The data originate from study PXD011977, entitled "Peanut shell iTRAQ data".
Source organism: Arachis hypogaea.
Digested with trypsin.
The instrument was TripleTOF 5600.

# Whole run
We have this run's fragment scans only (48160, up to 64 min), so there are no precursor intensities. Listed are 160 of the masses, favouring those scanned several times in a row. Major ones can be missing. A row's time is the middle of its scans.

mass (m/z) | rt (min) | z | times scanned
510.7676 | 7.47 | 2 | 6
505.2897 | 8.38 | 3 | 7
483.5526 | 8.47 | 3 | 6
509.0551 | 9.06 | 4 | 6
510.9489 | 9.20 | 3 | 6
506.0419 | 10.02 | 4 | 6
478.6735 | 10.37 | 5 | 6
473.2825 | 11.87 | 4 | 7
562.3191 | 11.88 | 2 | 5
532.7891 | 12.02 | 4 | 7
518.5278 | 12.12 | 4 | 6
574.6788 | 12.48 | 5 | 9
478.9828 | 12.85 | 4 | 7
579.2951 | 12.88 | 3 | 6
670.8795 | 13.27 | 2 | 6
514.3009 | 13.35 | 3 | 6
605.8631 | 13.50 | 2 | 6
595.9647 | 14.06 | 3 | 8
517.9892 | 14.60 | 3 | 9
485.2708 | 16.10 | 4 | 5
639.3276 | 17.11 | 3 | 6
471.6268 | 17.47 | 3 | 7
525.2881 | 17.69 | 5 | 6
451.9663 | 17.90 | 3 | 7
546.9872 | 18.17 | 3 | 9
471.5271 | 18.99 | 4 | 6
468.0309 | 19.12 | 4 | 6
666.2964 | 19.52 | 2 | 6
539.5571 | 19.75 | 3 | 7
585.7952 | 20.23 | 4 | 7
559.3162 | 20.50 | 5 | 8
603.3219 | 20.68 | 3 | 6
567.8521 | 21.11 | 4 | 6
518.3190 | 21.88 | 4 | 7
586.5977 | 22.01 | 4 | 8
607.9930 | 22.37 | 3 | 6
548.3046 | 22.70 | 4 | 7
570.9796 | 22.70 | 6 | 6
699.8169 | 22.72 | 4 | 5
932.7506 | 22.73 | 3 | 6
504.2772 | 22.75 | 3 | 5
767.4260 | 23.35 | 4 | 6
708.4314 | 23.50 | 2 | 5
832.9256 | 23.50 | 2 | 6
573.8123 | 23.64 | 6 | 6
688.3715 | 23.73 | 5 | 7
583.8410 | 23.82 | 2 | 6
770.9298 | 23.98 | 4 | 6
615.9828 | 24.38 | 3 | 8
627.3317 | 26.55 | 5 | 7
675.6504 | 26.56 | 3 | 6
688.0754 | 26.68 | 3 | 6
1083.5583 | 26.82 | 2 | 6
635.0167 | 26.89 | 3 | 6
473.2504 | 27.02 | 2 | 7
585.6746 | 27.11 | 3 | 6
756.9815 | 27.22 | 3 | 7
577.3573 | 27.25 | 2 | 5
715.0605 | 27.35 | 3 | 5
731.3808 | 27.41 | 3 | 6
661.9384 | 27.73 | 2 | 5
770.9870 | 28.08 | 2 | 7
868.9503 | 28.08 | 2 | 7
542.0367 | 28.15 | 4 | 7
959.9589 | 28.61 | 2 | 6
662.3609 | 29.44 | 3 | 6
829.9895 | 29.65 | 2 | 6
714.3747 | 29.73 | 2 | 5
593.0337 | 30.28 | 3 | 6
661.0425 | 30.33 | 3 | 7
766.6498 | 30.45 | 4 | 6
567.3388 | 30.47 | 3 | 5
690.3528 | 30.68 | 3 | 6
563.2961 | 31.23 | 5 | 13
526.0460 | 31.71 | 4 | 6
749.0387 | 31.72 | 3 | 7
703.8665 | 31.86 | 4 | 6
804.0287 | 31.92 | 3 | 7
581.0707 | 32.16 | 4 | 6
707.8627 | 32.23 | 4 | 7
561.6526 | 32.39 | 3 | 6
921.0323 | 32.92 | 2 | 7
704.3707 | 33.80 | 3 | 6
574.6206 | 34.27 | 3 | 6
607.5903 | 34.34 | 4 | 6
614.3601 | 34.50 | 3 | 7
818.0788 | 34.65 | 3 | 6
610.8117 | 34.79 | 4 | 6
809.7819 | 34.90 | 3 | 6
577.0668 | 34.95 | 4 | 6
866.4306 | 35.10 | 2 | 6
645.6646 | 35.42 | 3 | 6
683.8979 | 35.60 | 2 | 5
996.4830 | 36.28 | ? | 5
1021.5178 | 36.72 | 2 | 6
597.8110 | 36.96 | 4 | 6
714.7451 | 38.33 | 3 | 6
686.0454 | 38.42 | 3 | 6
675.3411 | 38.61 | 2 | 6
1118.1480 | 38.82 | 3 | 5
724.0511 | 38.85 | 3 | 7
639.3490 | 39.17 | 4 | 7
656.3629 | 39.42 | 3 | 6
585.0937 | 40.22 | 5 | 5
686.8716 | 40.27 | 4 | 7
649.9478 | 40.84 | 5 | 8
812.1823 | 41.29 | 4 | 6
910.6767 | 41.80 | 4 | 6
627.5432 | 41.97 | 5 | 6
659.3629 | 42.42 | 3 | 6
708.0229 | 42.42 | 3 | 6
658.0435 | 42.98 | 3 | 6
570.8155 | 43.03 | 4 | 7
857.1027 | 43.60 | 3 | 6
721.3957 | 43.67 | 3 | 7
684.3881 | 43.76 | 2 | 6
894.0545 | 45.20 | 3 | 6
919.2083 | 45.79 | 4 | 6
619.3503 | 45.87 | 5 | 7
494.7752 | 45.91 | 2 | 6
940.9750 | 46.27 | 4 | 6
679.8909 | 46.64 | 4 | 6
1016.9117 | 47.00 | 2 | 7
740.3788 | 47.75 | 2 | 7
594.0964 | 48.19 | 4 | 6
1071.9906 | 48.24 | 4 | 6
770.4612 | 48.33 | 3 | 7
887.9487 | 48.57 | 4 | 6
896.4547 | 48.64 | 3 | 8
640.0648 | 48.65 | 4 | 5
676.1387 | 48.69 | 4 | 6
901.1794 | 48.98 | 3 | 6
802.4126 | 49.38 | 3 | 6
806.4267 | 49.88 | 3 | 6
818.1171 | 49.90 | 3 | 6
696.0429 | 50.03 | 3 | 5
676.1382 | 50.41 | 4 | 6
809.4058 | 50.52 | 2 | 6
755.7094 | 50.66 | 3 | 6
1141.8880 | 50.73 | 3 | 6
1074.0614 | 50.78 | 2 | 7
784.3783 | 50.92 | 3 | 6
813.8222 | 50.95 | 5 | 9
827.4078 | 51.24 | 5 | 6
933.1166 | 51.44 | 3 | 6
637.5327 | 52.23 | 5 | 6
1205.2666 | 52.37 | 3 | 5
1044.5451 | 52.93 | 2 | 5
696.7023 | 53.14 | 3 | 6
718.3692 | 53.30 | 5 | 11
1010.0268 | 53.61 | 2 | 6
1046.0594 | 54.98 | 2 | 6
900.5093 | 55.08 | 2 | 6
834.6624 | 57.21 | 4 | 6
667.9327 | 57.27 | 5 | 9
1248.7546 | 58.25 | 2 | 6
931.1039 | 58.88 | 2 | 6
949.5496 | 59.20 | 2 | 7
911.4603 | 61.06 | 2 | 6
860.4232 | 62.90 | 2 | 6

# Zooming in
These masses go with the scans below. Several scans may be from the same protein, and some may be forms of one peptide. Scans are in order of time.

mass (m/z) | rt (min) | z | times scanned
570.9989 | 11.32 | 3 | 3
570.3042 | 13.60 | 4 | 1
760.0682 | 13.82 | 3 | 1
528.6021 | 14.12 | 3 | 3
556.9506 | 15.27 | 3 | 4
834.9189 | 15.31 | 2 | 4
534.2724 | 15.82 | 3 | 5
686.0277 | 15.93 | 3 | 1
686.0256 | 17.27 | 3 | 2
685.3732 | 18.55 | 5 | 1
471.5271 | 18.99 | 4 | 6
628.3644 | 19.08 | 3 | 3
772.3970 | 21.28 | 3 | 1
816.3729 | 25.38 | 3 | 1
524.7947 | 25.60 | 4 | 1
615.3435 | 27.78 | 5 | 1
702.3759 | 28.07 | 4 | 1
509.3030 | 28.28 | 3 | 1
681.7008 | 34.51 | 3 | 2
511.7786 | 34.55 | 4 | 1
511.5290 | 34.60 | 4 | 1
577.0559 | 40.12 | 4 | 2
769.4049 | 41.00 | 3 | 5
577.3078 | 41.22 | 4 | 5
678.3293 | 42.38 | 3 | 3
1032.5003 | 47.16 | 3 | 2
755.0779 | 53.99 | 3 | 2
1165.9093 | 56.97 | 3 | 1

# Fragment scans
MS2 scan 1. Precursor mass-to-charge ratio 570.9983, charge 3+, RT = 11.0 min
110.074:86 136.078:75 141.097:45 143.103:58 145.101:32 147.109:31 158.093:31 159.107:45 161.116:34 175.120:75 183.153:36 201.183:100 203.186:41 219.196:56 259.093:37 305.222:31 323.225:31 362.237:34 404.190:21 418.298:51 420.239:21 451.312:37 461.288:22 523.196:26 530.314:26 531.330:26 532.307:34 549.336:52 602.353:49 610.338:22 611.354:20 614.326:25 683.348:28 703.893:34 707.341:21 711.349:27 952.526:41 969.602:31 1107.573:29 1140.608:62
What each peak is:
  175.120 y1 +R
  404.190 y3 +ND
  614.326 y5 +PI
  952.526 y8 +PIQ
  418.298 b1 +(+304.21)-I
  969.602 b6
  549.336 b7(2+) +Q
  158.093 y1-NH3
Ranking: {"(+304.21)-INARPIQPINDR": 0.99}

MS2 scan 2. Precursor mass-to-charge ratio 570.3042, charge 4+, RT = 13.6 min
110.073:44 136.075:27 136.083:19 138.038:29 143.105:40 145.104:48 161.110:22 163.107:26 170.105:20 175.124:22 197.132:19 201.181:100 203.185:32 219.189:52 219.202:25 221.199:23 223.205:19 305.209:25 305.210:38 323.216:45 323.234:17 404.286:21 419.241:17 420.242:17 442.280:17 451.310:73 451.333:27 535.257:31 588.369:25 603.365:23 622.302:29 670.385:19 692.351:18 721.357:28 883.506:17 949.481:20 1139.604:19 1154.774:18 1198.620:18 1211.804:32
What each peak is:
  451.310 y1 +K(+304.21)
  588.369 y2 +H
  420.242 b1 +(+304.21)-D
  535.257 b2 +D
  622.302 b3 +S
  721.357 b4 +V
  949.481 b6 +VE
  1198.620 y9-H2O
  110.073 imm. H
  305.209 whole tag
Ranking: {"(+304.21)-DDSVVEIQGESAGVHK(+304.21)": 0.90}

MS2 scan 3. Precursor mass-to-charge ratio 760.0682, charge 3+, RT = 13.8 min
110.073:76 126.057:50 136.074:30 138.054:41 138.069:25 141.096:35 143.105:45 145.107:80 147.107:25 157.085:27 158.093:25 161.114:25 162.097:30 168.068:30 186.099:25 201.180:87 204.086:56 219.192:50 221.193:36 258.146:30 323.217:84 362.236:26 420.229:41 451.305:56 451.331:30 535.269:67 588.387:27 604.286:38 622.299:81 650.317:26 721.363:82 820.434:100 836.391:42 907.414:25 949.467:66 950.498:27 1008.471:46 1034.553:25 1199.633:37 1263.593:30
Same neutral mass as scan 2, at another charge and at about the same time. Shared peaks include scan 2's b2, b3, b4 and b6.
What each peak is:
  588.387 y2 +HK(+304.21)
  535.269 b2 +(+304.21)-DD
  622.299 b3 +S
  721.363 b4 +V
  820.434 b5 +V
  949.467 b6 +E
  1199.633 y9-NH3
  604.286 b3-H2O
  110.073 imm. H
Ranking: {"(+304.21)-DDSVVEIQGESAGVHK(+304.21)": 0.90}

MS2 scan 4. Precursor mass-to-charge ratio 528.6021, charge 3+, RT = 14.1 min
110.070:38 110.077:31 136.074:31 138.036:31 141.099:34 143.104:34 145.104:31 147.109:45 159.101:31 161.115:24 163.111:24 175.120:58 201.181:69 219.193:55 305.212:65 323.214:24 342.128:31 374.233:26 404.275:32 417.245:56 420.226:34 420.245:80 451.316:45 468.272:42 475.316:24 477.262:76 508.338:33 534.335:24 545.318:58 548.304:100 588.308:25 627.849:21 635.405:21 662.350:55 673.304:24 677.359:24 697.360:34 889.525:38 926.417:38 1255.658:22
What each peak is:
  175.120 y1 +R
  417.245 y3 +LE
  468.272 b1 +(+304.21)-Y
  926.417 b6
  136.074 imm. Y
  305.212 whole tag
Ranking: {"(+304.21)-YGGN(+0.98)NDLQLER": 0.20, "(+304.21)-YGGNN(+0.98)DLQLER": 0.15}
The site of the modification is ambiguous.

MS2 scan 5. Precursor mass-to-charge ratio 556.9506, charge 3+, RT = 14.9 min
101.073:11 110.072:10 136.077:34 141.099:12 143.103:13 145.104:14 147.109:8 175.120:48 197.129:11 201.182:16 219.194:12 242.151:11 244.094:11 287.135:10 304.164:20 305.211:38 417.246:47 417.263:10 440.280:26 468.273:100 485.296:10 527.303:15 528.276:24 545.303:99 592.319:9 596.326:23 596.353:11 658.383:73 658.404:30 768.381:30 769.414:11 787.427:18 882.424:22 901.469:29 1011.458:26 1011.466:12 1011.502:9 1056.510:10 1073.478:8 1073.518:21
What each peak is:
  175.120 y1 +R
  304.164 y2 +E
  417.246 y3 +L
  545.303 y4 +Q
  658.383 y5 +L
  787.427 y6 +E
  901.469 y7 +N
  1073.518 y9 +GD
  468.273 b1 +(+304.21)-Y
  596.326 b2 +Q
  768.381 b4 +GD
  882.424 b5 +N
  1011.466 b6 +E
  287.135 y2-NH3
  528.276 y4-NH3
  769.414 y6-H2O
  440.280 a1
  242.151 int(LQ)
  244.094 int(NE)
  136.077 imm. Y
  305.211 whole tag
Ranking: {"(+304.21)-YQGDNELQLER": 0.99}

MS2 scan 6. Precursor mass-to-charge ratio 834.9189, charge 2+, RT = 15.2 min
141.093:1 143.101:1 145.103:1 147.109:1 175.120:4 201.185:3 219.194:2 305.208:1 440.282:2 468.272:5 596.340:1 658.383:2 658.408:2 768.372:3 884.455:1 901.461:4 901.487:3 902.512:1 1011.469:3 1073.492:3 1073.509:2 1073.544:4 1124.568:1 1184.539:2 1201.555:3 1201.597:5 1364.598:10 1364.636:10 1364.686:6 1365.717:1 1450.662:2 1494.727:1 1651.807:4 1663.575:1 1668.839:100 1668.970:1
The same neutral mass as scan 5, in a different charge state and at about the same time. Shared peaks include scan 5's b1, b2, b4, b6, y1, y5, y7 and y9.
What each peak is:
  175.120 y1 +R
  658.383 y5
  901.461 y7 +NE
  1073.509 y9 +GD
  1201.597 y10 +Q
  468.272 b1 +(+304.21)-Y
  596.340 b2 +Q
  768.372 b4 +GD
  1011.469 b6 +NE
  1124.568 b7 +L
  1365.717 b9 +QL
  1494.727 b10 +E
  884.455 y7-NH3
  1184.539 y10-NH3
  440.282 a1
  1668.839 p
Ranking: {"(+304.21)-YQGDNELQLER": 0.99}

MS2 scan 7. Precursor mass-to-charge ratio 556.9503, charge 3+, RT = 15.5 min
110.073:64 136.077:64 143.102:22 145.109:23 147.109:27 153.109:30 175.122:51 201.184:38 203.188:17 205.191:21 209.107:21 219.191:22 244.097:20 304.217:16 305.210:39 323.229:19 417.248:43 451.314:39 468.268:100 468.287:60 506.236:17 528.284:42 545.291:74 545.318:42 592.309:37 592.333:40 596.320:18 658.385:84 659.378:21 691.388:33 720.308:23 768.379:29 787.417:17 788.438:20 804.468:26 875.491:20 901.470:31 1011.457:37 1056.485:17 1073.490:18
The same precursor as scan 5. Recurring here: scan 5's b4, b6, y1, y3, y4, y5, y6 and y7.
What each peak is:
  175.122 y1 +R
  417.248 y3 +LE
  545.291 y4 +Q
  658.385 y5 +L
  787.417 y6 +E
  901.470 y7 +N
  468.268 b1 +(+304.21)-Y
  596.320 b2 +Q
  768.379 b4 +GD
  1011.457 b6 +NE
  528.284 y4-NH3
  1056.485 y9-NH3
  136.077 imm. Y
  305.210 whole tag
Ranking: {"(+304.21)-YQGDNELQLER": 0.99}

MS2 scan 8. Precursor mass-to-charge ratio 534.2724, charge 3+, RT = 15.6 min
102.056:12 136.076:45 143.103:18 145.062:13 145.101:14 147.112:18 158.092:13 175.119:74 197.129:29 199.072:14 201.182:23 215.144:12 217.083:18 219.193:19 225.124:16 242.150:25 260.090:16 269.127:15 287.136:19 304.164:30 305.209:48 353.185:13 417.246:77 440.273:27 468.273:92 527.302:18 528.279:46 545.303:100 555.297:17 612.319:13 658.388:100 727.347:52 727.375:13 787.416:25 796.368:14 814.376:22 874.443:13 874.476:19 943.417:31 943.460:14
What each peak is:
  175.119 y1 +R
  304.164 y2 +E
  417.246 y3 +L
  545.303 y4 +Q
  658.388 y5 +L
  787.416 y6 +E
  874.476 y7 +S
  468.273 b1 +(+304.21)-Y
  612.319 b3 +SG
  727.347 b4 +D
  814.376 b5 +S
  943.417 b6 +E
  158.092 y1-NH3
  287.136 y2-NH3
  527.302 y4-H2O
  796.368 b5-H2O
  440.273 a1
  528.279 p-H2O(3+)
  145.062 int(SG)
  199.072 int(SE-H2O)
  217.083 int(SE)
  242.150 int(LQ)
  102.056 imm. E
  136.076 imm. Y
  305.209 whole tag
Ranking: {"(+304.21)-YSGDSELQLER": 0.99}

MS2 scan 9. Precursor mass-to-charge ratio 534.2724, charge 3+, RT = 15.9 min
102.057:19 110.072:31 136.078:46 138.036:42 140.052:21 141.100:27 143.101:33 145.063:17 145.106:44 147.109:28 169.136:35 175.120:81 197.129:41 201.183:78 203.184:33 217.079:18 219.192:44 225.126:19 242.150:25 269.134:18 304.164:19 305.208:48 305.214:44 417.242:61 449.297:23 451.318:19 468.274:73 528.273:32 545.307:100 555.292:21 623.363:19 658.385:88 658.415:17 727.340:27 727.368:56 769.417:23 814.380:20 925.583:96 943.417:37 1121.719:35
The same precursor as scan 8 and at about the same time. The peaks in common include scan 8's b1, b5, b6, y1, y2, y3, y4 and y5.
What each peak is:
  175.120 y1 +R
  304.164 y2 +E
  417.242 y3 +L
  545.307 y4 +Q
  658.385 y5 +L
  468.274 b1 +(+304.21)-Y
  727.368 b4 +SGD
  814.380 b5 +S
  943.417 b6 +E
  769.417 y6-H2O
  528.273 p-H2O(3+)
  217.079 int(SE)
  242.150 int(LQ)
  136.078 imm. Y
  305.214 whole tag
Ranking: {"(+304.21)-YSGDSELQLER": 0.99}

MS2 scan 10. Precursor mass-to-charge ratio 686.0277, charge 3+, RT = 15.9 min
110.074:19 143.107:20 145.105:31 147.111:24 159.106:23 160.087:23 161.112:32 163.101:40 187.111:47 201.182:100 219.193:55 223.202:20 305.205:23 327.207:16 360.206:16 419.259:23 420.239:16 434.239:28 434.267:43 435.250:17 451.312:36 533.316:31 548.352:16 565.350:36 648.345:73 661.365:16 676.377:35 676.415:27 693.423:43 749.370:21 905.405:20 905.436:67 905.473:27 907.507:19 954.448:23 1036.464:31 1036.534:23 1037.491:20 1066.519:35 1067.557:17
What each peak is:
  451.312 y1 +K(+304.21)
  565.350 y2 +N
  693.423 y3 +Q
  907.507 y5 +N(+0.98)V
  533.316 b2 +(+304.21)-EV
  648.345 b3 +D
  905.436 b5 +EQ
  1036.464 b6 +M
  676.377 y3-NH3
Ranking: {"(+304.21)-EVDEQMIN(+0.98)VQNK(+304.21)": 0.45, "(+304.21)-EVDEQMLN(+0.98)VQNK(+304.21)": 0.45}
Leucine and isoleucine cannot be told apart here.

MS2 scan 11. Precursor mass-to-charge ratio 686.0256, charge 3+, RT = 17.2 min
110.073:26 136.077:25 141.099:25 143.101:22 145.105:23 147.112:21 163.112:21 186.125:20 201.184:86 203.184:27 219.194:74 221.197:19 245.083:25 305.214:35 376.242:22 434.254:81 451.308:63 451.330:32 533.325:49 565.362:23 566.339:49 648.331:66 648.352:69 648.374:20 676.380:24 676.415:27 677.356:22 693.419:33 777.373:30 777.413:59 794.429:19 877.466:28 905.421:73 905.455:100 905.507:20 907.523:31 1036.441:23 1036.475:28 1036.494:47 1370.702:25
What each peak is:
  565.362 y2 +NK(+304.21)
  693.419 y3 +Q
  907.523 y5 +N(+0.98)V
  434.254 b1 +(+304.21)-E
  533.325 b2 +V
  648.352 b3 +D
  905.455 b5 +EQ
  1036.494 b6 +M
  305.214 whole tag
Ranking: {"(+304.21)-EVDEQMIN(+0.98)VQNK(+304.21)": 0.90}

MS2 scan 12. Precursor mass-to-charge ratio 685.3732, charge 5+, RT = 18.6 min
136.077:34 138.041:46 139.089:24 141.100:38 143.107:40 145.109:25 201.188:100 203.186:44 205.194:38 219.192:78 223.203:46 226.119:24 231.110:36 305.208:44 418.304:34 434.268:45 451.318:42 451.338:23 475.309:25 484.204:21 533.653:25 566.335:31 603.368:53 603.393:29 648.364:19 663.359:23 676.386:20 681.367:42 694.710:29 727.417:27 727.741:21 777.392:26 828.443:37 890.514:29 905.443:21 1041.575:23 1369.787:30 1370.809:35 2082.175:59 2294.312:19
What each peak is:
  451.318 y1 +K(+304.21)
  566.335 y2 +D
  681.367 y3 +D
  828.443 y4 +F
  533.653 b6(3+)
  2082.175 b10
  1041.575 b10(2+)
  694.710 b10(3+)
  727.741 b11(3+) +V
  2294.312 b12 +I
  663.359 y3-H2O
  676.386 int(ENK(+304.21))
  305.208 whole tag
Ranking: {"(+304.21)-K(+304.21)EGENK(+304.21)PQEEVIATEFDDK(+304.21)": 0.90}

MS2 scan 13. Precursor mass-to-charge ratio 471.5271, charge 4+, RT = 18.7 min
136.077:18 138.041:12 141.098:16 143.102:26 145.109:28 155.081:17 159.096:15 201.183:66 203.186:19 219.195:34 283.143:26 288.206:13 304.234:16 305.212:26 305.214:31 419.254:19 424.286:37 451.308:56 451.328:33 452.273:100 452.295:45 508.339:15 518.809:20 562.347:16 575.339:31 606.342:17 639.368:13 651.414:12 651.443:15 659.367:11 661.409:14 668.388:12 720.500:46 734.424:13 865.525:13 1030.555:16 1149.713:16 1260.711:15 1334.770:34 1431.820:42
What each peak is:
  720.500 y3 +LRK(+304.21)
  518.809 y6(2+) +NSD
  575.339 y7(2+) +L
  639.368 y8(2+) +Q
  1334.770 y9 +G
  1431.820 y10 +P
  452.273 b1 +(+304.21)-F
  734.424 b4 +PGQ
  1260.711 y8-NH3
  659.367 y9-NH3(2+)
  1030.555 b7-H2O
  424.286 a1
  305.212 whole tag
Ranking: {"(+304.21)-FPGQLNSDLRK(+304.21)": 0.99}

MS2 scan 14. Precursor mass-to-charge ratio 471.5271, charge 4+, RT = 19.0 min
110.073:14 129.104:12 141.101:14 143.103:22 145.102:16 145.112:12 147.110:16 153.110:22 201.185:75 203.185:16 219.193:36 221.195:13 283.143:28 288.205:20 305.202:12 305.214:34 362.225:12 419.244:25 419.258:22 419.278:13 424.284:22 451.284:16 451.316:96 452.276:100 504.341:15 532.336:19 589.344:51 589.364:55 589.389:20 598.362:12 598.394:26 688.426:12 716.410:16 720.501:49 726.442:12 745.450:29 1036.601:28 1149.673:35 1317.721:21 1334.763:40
Same precursor as scan 13 and at about the same time. Shared peaks include that scan's b1, y3 and y9.
What each peak is:
  451.316 y1 +K(+304.21)
  720.501 y3 +LR
  1036.601 y6 +NSD
  1334.763 y9 +GQL
  716.410 y10(2+) +P
  452.276 b1 +(+304.21)-F
  424.284 a1
  305.214 whole tag
Ranking: {"(+304.21)-FPGQLNSDLRK(+304.21)": 0.99}

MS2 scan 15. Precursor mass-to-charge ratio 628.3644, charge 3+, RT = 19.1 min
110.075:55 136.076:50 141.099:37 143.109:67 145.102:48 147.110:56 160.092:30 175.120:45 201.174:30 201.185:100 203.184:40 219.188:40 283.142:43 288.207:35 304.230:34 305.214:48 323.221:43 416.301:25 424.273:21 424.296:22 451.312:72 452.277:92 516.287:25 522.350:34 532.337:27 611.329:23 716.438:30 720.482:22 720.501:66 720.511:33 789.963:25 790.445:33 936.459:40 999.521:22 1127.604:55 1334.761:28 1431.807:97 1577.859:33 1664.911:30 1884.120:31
Same neutral mass as scan 13, in a different charge state and at about the same time. The peaks in common include that scan's b1, y3, y9 and y10.
What each peak is:
  451.312 y1 +K(+304.21)
  720.501 y3 +LR
  1334.761 y9
  1431.807 y10 +P
  452.277 b1 +(+304.21)-F
Ranking: {"(+304.21)-FPGQLNSDLRK(+304.21)": 0.90}

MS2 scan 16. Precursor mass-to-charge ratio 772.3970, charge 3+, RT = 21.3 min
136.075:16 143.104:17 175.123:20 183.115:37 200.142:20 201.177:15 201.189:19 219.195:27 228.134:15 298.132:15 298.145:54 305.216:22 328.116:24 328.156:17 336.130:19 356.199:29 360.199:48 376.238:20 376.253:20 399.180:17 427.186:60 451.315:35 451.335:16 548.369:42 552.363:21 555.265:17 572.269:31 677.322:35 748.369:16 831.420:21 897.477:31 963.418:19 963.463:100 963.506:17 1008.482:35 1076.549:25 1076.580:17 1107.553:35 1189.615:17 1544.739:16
What each peak is:
  451.315 y1 +K(+304.21)
  552.363 y2 +T
  897.477 y5 +SEE
  376.253 b1 +(+304.21)-A
  748.369 b5
  963.463 b7 +TN
  1076.549 b8 +I
  1189.615 b9 +I
  831.420 b6-H2O
Ranking: {"(+304.21)-AGEDATNIITQSEETK(+304.21)": 0.99}

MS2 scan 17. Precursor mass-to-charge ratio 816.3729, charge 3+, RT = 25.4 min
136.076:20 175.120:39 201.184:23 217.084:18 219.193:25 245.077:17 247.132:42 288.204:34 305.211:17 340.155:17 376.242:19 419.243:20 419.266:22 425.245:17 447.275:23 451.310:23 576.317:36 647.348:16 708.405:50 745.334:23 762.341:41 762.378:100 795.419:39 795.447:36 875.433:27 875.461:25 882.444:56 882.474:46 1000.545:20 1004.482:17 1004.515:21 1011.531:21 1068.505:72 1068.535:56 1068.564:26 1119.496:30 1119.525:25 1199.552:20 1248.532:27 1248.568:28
What each peak is:
  175.120 y1 +R
  288.204 y2 +I
  708.405 y6
  795.447 y7 +S
  882.474 y8 +S
  1068.535 y10 +GE
  647.348 b3 +(+304.21)-NNN
  762.378 b4 +D
  875.461 b5 +L
  1004.482 b6 +E
  1119.525 b7 +D
  1248.568 b8 +E
  745.334 b4-NH3
  217.084 int(ES)
  245.077 int(ED)
  136.076 imm. Y
Ranking: {"(+304.21)-NNNDLEDEMGESSGSYIIR": 0.99}

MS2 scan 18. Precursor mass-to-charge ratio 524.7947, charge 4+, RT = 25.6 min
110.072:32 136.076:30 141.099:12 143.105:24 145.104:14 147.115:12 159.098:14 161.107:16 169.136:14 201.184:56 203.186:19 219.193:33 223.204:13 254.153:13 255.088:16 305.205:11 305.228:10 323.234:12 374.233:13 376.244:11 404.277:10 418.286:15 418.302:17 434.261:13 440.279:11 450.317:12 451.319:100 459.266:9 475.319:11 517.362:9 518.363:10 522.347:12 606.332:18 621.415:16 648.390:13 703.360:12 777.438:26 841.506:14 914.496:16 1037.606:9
What each peak is:
  451.319 y1 +K(+304.21)
  621.415 y3 +AV
  418.302 b1 +(+304.21)-I
  517.362 b2 +V
  648.390 b3 +M
  777.438 b4 +E
  914.496 b5 +H
  606.332 b8-H2O(2+)
  110.072 imm. H
Ranking: {"(+304.21)-IVMEHITTMDAVK(+304.21)": 0.99}

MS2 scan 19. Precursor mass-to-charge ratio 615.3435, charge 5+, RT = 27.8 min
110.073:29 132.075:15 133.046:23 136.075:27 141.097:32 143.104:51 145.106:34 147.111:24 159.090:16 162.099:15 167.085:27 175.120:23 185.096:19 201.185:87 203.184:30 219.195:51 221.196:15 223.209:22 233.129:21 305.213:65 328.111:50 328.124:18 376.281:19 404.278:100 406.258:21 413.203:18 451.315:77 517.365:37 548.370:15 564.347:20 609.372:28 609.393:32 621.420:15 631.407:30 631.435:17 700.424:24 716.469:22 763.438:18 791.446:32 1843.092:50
What each peak is:
  451.315 y1 +K(+304.21)
  609.393 y3 +SA
  404.278 b1 +(+304.21)-V
  517.365 b2 +L
  631.407 b3 +N
  791.446 b4 +C(+57.02)
  376.281 a1
  763.438 a4
  328.111 int(PDD)
  136.075 imm. Y
  305.213 whole tag
Ranking: {"(+304.21)-VLNC(+57.02)PYGSPSVK(+304.21)PDDLLSAK(+304.21)": 0.90}

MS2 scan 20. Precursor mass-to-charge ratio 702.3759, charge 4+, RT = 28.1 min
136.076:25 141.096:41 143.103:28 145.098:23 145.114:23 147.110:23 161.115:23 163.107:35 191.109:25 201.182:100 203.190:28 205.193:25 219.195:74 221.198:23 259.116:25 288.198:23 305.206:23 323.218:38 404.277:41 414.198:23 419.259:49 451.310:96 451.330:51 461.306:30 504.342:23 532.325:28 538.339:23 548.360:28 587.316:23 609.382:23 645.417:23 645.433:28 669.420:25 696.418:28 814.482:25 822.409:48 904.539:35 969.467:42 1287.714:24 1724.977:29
What each peak is:
  451.310 y1 +K(+304.21)
  904.539 y6
  1724.977 y10
  587.316 y15(4+)
  461.306 b2 +(+304.21)-GV
  822.409 b5 +C(+57.02)SN
  969.467 b6 +F
Ranking: {"(+304.21)-GVC(+57.02)SNFLC(+57.02)DLK(+304.21)PGAEVK(+304.21)": 0.70}

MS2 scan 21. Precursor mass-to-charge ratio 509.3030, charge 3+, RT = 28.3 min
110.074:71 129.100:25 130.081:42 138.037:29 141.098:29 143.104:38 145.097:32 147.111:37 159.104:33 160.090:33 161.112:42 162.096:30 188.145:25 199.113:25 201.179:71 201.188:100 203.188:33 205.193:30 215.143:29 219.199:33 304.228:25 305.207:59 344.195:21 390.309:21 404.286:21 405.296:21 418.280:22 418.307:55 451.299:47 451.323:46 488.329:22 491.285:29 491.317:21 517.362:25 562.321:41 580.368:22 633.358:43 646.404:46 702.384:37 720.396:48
What each peak is:
  451.323 y1 +K(+304.21)
  580.368 y2 +E
  491.285 b1 +(+304.21)-W
  562.321 b2 +A
  633.358 b3 +A
  720.396 b4 +S
  702.384 b4-H2O
Ranking: {"(+304.21)-WAASIIEK(+304.21)": 0.80}

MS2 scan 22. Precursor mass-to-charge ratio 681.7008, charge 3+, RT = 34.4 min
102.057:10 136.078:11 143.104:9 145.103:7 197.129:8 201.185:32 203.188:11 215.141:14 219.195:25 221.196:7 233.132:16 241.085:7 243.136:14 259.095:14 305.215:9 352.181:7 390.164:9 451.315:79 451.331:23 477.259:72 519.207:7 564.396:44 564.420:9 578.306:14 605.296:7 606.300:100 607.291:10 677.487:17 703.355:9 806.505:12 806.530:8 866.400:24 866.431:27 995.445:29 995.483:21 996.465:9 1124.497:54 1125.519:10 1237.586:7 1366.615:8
What each peak is:
  451.315 y1 +K(+304.21)
  564.396 y2 +L
  677.487 y3 +I
  806.530 y4 +E
  477.259 b2 +(+304.21)-GD
  606.300 b3 +E
  703.355 b4 +P
  866.431 b5 +Y
  995.445 b6 +E
  1124.497 b7 +E
  1237.586 b8 +L
  1366.615 b9 +E
  578.306 a3
  390.164 int(EPY)
  519.207 int(EPYE)
  136.078 imm. Y
Ranking: {"(+304.21)-GDEPYEELEILK(+304.21)": 0.99}

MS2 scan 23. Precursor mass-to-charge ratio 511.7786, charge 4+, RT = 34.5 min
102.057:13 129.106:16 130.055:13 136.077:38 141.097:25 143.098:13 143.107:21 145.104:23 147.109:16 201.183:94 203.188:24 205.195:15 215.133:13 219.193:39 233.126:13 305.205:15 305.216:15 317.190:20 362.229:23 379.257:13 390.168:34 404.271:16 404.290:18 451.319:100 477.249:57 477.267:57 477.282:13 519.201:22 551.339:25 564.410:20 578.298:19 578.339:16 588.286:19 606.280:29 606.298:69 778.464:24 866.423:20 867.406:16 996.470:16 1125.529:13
What each peak is:
  451.319 y1 +K(+304.21)
  564.410 y2 +L
  362.229 b1 +(+304.21)-G
  477.267 b2 +D
  606.298 b3 +E
  866.423 b5 +PY
  588.286 b3-H2O
  578.298 a3
  390.168 int(EPY)
  136.077 imm. Y
  305.216 whole tag
Ranking: {"(+304.21)-GDEPYEELEILK(+304.21) isolated at M+1": 0.99}

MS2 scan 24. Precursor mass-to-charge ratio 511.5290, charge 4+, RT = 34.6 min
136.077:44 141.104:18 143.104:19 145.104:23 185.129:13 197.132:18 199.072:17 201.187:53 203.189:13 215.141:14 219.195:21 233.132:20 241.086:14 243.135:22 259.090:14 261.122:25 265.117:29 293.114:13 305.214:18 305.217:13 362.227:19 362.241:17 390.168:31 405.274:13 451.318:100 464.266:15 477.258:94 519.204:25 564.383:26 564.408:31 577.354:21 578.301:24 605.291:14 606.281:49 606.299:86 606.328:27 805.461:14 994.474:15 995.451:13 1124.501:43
Same neutral mass as scan 22, in a different charge state and at about the same time. Shared peaks include that scan's b2, b3, b6, b7, y1 and y2.
What each peak is:
  451.318 y1 +K(+304.21)
  564.408 y2 +L
  362.241 b1 +(+304.21)-G
  477.258 b2 +D
  606.299 b3 +E
  995.451 b6 +PYE
  1124.501 b7 +E
  578.301 a3
  215.141 int(EL-CO)
  243.135 int(EL)
  259.090 int(EE)
  261.122 int(PY)
  265.117 int(YE-CO)
  293.114 int(YE)
  519.204 int(EPYE)
  136.077 imm. Y
  305.214 whole tag
Ranking: {"(+304.21)-GDEPYEELEILK(+304.21)": 0.99}

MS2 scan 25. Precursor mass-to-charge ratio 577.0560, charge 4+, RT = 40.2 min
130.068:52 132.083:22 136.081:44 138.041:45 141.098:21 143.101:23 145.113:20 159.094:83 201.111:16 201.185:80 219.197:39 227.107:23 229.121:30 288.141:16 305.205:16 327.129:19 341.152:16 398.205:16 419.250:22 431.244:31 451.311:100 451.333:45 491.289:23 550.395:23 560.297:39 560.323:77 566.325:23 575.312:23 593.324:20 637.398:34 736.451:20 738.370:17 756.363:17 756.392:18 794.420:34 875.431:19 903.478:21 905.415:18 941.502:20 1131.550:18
What each peak is:
  451.311 y1 +K(+304.21)
  550.395 y2 +V
  419.250 b1 +(+304.21)-N
  593.324 b3 +SS
  756.392 b4 +Y
  1131.550 b7 +FVE
  575.312 b3-H2O
  738.370 b4-H2O
  159.094 imm. W
Ranking: {"(+304.21)-NSSYFVEWIPNNVK(+304.21)": 0.90}

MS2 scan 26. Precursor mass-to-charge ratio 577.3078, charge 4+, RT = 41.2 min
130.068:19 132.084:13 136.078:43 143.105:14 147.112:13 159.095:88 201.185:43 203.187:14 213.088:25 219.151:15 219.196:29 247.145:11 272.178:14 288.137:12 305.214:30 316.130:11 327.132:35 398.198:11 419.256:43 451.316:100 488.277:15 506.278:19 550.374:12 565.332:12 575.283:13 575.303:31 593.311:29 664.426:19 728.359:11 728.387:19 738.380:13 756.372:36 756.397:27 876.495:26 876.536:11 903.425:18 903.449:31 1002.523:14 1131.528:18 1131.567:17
Against scan 25, this peptide measures about 1.01 Da heavier. Recurring here: scan 25's b1, b3, b7 and y1.
What each peak is:
  451.316 y1 +K(+304.21)
  550.374 y2 +V
  664.426 y3 +N
  876.495 y5 +PN(+0.98)
  419.256 b1 +(+304.21)-N
  506.278 b2 +S
  593.311 b3 +S
  756.372 b4 +Y
  903.449 b5 +F
  1002.523 b6 +V
  1131.567 b7 +E
  488.277 b2-H2O
  575.303 b3-H2O
  738.380 b4-H2O
  565.332 a3
  728.387 a4
  213.088 int(PN(+0.98))
  247.145 int(FV)
  316.130 int(EW)
  136.078 imm. Y
Ranking: {"(+304.21)-NSSYFVEWIPN(+0.98)NVK(+304.21)": 0.85, "(+304.21)-NSSYFVEWIPNNVK(+304.21) isolated at M+1": 0.10}
Deamidation and a 13C precursor both add about 1 Da.

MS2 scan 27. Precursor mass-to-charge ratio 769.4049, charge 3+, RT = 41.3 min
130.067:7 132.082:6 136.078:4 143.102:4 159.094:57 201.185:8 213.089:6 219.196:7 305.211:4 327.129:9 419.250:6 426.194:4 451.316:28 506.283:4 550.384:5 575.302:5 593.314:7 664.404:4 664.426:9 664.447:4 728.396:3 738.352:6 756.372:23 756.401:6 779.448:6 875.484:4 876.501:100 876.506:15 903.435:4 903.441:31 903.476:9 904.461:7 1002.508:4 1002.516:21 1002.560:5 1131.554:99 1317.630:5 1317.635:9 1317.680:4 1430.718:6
The same neutral mass as scan 26, at another charge and at about the same time. Recurring here: scan 26's b4, b5, b6, b7, y1, y2, y3 and y5.
What each peak is:
  451.316 y1 +K(+304.21)
  550.384 y2 +V
  664.426 y3 +N
  779.448 y4 +N(+0.98)
  876.506 y5 +P
  419.250 b1 +(+304.21)-N
  506.283 b2 +S
  593.314 b3 +S
  756.372 b4 +Y
  903.441 b5 +F
  1002.516 b6 +V
  1131.554 b7 +E
  1317.635 b8 +W
  1430.718 b9 +I
  575.302 b3-H2O
  327.129 int(PN(+0.98)N)
  426.194 int(PN(+0.98)NV)
  136.078 imm. Y
  305.211 whole tag
Ranking: {"(+304.21)-NSSYFVEWIPN(+0.98)NVK(+304.21)": 0.95}

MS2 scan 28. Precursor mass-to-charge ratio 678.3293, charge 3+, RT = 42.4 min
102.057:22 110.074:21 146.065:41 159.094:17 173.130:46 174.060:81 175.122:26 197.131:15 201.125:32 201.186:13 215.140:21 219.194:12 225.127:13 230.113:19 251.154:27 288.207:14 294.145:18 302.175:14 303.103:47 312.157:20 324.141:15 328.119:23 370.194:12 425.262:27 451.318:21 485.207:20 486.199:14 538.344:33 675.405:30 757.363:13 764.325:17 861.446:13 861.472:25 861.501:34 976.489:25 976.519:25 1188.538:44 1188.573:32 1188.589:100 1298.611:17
What each peak is:
  288.207 y2 +LR
  425.262 y3 +H
  538.344 y4 +L
  675.405 y5 +H
  861.472 y6 +W
  976.519 y7 +D
  1188.589 y9 +PD
  174.060 b1 +(+42.01)-M
  303.103 b2 +E
  485.207 b4-H2O
  146.065 a1
  173.130 int(LS-CO)
  201.125 int(LS)
  215.140 int(IT)
  230.113 int(TQ)
  110.074 imm. H
  159.094 imm. W
Ranking: {"(+42.01)-MELSITQPDDWHLHLR": 0.99}

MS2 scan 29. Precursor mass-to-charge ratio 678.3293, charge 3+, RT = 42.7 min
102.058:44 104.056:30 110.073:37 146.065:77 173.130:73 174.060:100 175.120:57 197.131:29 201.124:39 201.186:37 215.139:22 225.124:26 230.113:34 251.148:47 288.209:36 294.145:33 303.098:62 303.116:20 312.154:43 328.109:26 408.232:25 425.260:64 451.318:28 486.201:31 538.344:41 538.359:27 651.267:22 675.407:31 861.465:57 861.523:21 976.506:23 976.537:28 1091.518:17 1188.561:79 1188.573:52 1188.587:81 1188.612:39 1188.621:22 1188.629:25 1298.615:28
Same precursor as scan 28 and at about the same time. The peaks in common include that scan's b1, b2, y3, y4, y5, y7 and y9.
What each peak is:
  175.120 y1 +R
  425.260 y3 +HL
  538.344 y4 +L
  675.407 y5 +H
  976.506 y7 +DW
  1091.518 y8 +D
  1188.587 y9 +P
  174.060 b1 +(+42.01)-M
  303.098 b2 +E
  408.232 y3-NH3
  1298.615 y10-H2O
  146.065 a1
  173.130 int(LS-CO)
  201.124 int(LS)
  215.139 int(IT)
  230.113 int(TQ)
  251.148 int(HL)
  104.056 imm. M
  110.073 imm. H
Ranking: {"(+42.01)-MELSITQPDDWHLHLR": 0.99}

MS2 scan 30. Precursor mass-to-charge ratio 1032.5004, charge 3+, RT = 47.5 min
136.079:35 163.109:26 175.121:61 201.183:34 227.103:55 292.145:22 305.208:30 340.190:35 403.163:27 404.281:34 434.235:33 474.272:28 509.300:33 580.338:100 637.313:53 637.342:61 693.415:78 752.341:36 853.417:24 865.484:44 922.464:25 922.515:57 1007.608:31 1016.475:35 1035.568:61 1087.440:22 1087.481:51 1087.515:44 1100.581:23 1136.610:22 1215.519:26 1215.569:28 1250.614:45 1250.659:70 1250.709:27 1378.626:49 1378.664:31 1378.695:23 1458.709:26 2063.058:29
What each peak is:
  175.121 y1 +R
  474.272 y4 +ALD
  637.342 y5 +Y
  853.417 y7 +TD
  1016.475 y8 +Y
  1087.515 y9 +A
  1215.569 y10 +Q
  1378.626 y11 +Y
  509.300 b2 +(+304.21)-GF
  580.338 b3 +A
  693.415 b4 +I
  865.484 b6 +GN(+0.98)
  1035.568 b8 +GL
  1136.610 b9 +T
  1250.659 b10 +N
  2063.058 b17-NH3
  227.103 int(PE)
  340.190 int(PEI)
Ranking: {"(+304.21)-GFAIGN(+0.98)GLTNPEIQYQAYTDYALDR": 0.98}

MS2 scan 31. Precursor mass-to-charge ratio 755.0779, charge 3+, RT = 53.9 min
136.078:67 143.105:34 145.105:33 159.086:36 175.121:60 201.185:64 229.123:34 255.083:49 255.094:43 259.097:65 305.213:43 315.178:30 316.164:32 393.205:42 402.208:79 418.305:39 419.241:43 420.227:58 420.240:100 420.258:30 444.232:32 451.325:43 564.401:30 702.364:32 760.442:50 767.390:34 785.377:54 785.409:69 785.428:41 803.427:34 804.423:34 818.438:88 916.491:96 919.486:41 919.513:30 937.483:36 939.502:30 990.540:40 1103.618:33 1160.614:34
What each peak is:
  175.121 y1 +R
  419.241 y3 +PF
  818.438 y8
  919.513 y9 +T
  990.540 y10 +A
  1103.618 y11 +L
  420.240 b1 +(+304.21)-D
  702.364 b4 +PNA
  803.427 b5 +T
  916.491 b6 +I
  1160.614 b8 +IM
  402.208 y3-NH3
  785.409 b5-H2O
  316.164 int(APF)
  305.213 whole tag
  804.423 b5 isotope
Ranking: {"(+304.21)-DPNATIIMLATGTGIAPFR": 0.99}

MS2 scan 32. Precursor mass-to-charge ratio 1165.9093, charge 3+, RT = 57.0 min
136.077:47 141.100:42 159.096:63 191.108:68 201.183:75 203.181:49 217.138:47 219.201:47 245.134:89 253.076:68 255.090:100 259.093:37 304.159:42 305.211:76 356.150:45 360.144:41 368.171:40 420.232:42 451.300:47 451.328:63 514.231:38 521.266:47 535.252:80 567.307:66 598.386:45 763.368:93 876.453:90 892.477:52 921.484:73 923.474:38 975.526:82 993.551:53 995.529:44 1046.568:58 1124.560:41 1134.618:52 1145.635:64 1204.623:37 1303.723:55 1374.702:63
What each peak is:
  245.134 y3(2+) +QWR
  1374.702 y10
  876.453 b5
  305.211 whole tag
Ranking: {"(+304.21)-IEAEELSLDSSEIVITSTRQEIEEQWR isolated at M+1": 0.30, "(+304.21)-IEAEELSLDSSEIVITSTRQ(+0.98)EIEEQWR": 0.15, "(+304.21)-GASQSQSATSATTTRPGVMAPRGSAAATAGMRR": 0.15, "(+304.21)-IEAEELSLDSSEIVITSTRQEIEEQ(+0.98)WR": 0.10}

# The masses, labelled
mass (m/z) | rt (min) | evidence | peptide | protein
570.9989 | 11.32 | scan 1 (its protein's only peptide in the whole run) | (+304.21)-INARPIQPINDR | Alpha-carbonic anhydrase domain-containing protein (A0A445E7P8) (rests on one peptide)
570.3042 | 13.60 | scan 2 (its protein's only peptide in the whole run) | (+304.21)-DDSVVEIQGESAGVHK(+304.21) | K Homology domain-containing protein (A0A445EFN7) (rests on one peptide)
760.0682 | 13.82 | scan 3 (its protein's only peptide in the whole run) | (+304.21)-DDSVVEIQGESAGVHK(+304.21) | K Homology domain-containing protein (A0A445EFN7) (rests on one peptide)
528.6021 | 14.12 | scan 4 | (+304.21)-YGGN(+0.98)NDLQLER (only a guess) | a variant or close relative of Tubulin beta chain (A0A444ZDX1), if the peptide is right
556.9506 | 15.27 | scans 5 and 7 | (+304.21)-YQGDNELQLER | a variant or close relative of Tubulin beta chain (A0A444ZDX1)
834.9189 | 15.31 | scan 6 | (+304.21)-YQGDNELQLER | a variant or close relative of Tubulin beta chain (A0A444ZDX1)
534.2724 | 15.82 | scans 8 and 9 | (+304.21)-YSGDSELQLER | Tubulin beta chain (A0A444ZDX1)
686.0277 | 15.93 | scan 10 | (+304.21)-EVDEQMIN(+0.98)VQNK(+304.21) (I or L uncertain) | Tubulin beta chain (A0A444ZDX1)
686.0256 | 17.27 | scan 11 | (+304.21)-EVDEQMIN(+0.98)VQNK(+304.21) | Tubulin beta chain (A0A444ZDX1)
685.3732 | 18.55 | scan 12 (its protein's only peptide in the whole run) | (+304.21)-K(+304.21)EGENK(+304.21)PQEEVIATEFDDK(+304.21) | Dehydrin (A0A445CFL9) (rests on one peptide)
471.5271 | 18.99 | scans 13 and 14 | (+304.21)-FPGQLNSDLRK(+304.21) | Tubulin beta chain (A0A444ZDX1)
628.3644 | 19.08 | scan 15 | (+304.21)-FPGQLNSDLRK(+304.21) | Tubulin beta chain (A0A444ZDX1)
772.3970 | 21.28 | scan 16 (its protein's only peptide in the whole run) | (+304.21)-AGEDATNIITQSEETK(+304.21) | serine--tRNA ligase (A0A444YSC0) (rests on one peptide)
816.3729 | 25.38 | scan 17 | (+304.21)-NNNDLEDEMGESSGSYIIR | a variant or close relative of Sucrose-phosphate synthase (A0A445EMT6)
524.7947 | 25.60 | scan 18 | (+304.21)-IVMEHITTMDAVK(+304.21) | Dihydroorotase, mitochondrial (A0A444XZQ7)
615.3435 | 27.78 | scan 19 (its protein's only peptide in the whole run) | (+304.21)-VLNC(+57.02)PYGSPSVK(+304.21)PDDLLSAK(+304.21) | SSD domain-containing protein (A0A444YG35) (rests on one peptide)
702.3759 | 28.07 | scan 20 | (+304.21)-GVC(+57.02)SNFLC(+57.02)DLK(+304.21)PGAEVK(+304.21) (uncertain) | Ferredoxin--NADP reductase, chloroplastic (A0A444WUG6), if the peptide is right
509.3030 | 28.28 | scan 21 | (+304.21)-WAASIIEK(+304.21) (uncertain) | Sucrose-phosphate synthase (A0A445EMT6), if the peptide is right
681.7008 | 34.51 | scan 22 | (+304.21)-GDEPYEELEILK(+304.21) | 4-hydroxy-3-methylbut-2-en-1-yl diphosphate synthase (ferredoxin), chloroplastic (A0A445BVW2)
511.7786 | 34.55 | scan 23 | (+304.21)-GDEPYEELEILK(+304.21) isolated at M+1 | 4-hydroxy-3-methylbut-2-en-1-yl diphosphate synthase (ferredoxin), chloroplastic (A0A445BVW2)
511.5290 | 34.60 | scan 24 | (+304.21)-GDEPYEELEILK(+304.21) | 4-hydroxy-3-methylbut-2-en-1-yl diphosphate synthase (ferredoxin), chloroplastic (A0A445BVW2)
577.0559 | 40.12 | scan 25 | (+304.21)-NSSYFVEWIPNNVK(+304.21) | Tubulin beta chain (A0A444ZDX1)
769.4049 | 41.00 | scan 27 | (+304.21)-NSSYFVEWIPN(+0.98)NVK(+304.21) | Tubulin beta chain (A0A444ZDX1)
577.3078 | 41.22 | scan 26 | (+304.21)-NSSYFVEWIPN(+0.98)NVK(+304.21) | Tubulin beta chain (A0A444ZDX1)
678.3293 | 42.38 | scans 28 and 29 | (+42.01)-MELSITQPDDWHLHLR | Dihydroorotase, mitochondrial (A0A444XZQ7)
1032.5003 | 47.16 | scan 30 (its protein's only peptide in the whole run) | (+304.21)-GFAIGN(+0.98)GLTNPEIQYQAYTDYALDR | Carboxypeptidase (A0A444Y7W6) (rests on one peptide)
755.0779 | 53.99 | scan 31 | (+304.21)-DPNATIIMLATGTGIAPFR | Ferredoxin--NADP reductase, chloroplastic (A0A444WUG6)
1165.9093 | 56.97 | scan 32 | (+304.21)-IEAEELSLDSSEIVITSTRQEIEEQWR isolated at M+1 (only a guess) | Sucrose-phosphate synthase (A0A445EMT6), if the peptide is right

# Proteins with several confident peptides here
- Scans 5, 6, 7, 8, 9, 10, 11, 13, 14, 15, 25, 26 and 27: 5 peptides of Tubulin beta chain (Ahy_B04g069891, A0A444ZDX1) or of its close relatives. Scan 4 may belong here too.
- Scans 18, 28 and 29: 2 peptides of Dihydroorotase, mitochondrial (Ahy_B08g090209, A0A444XZQ7). These scans cover residues 99-114 and 268-280 of its 444 residues.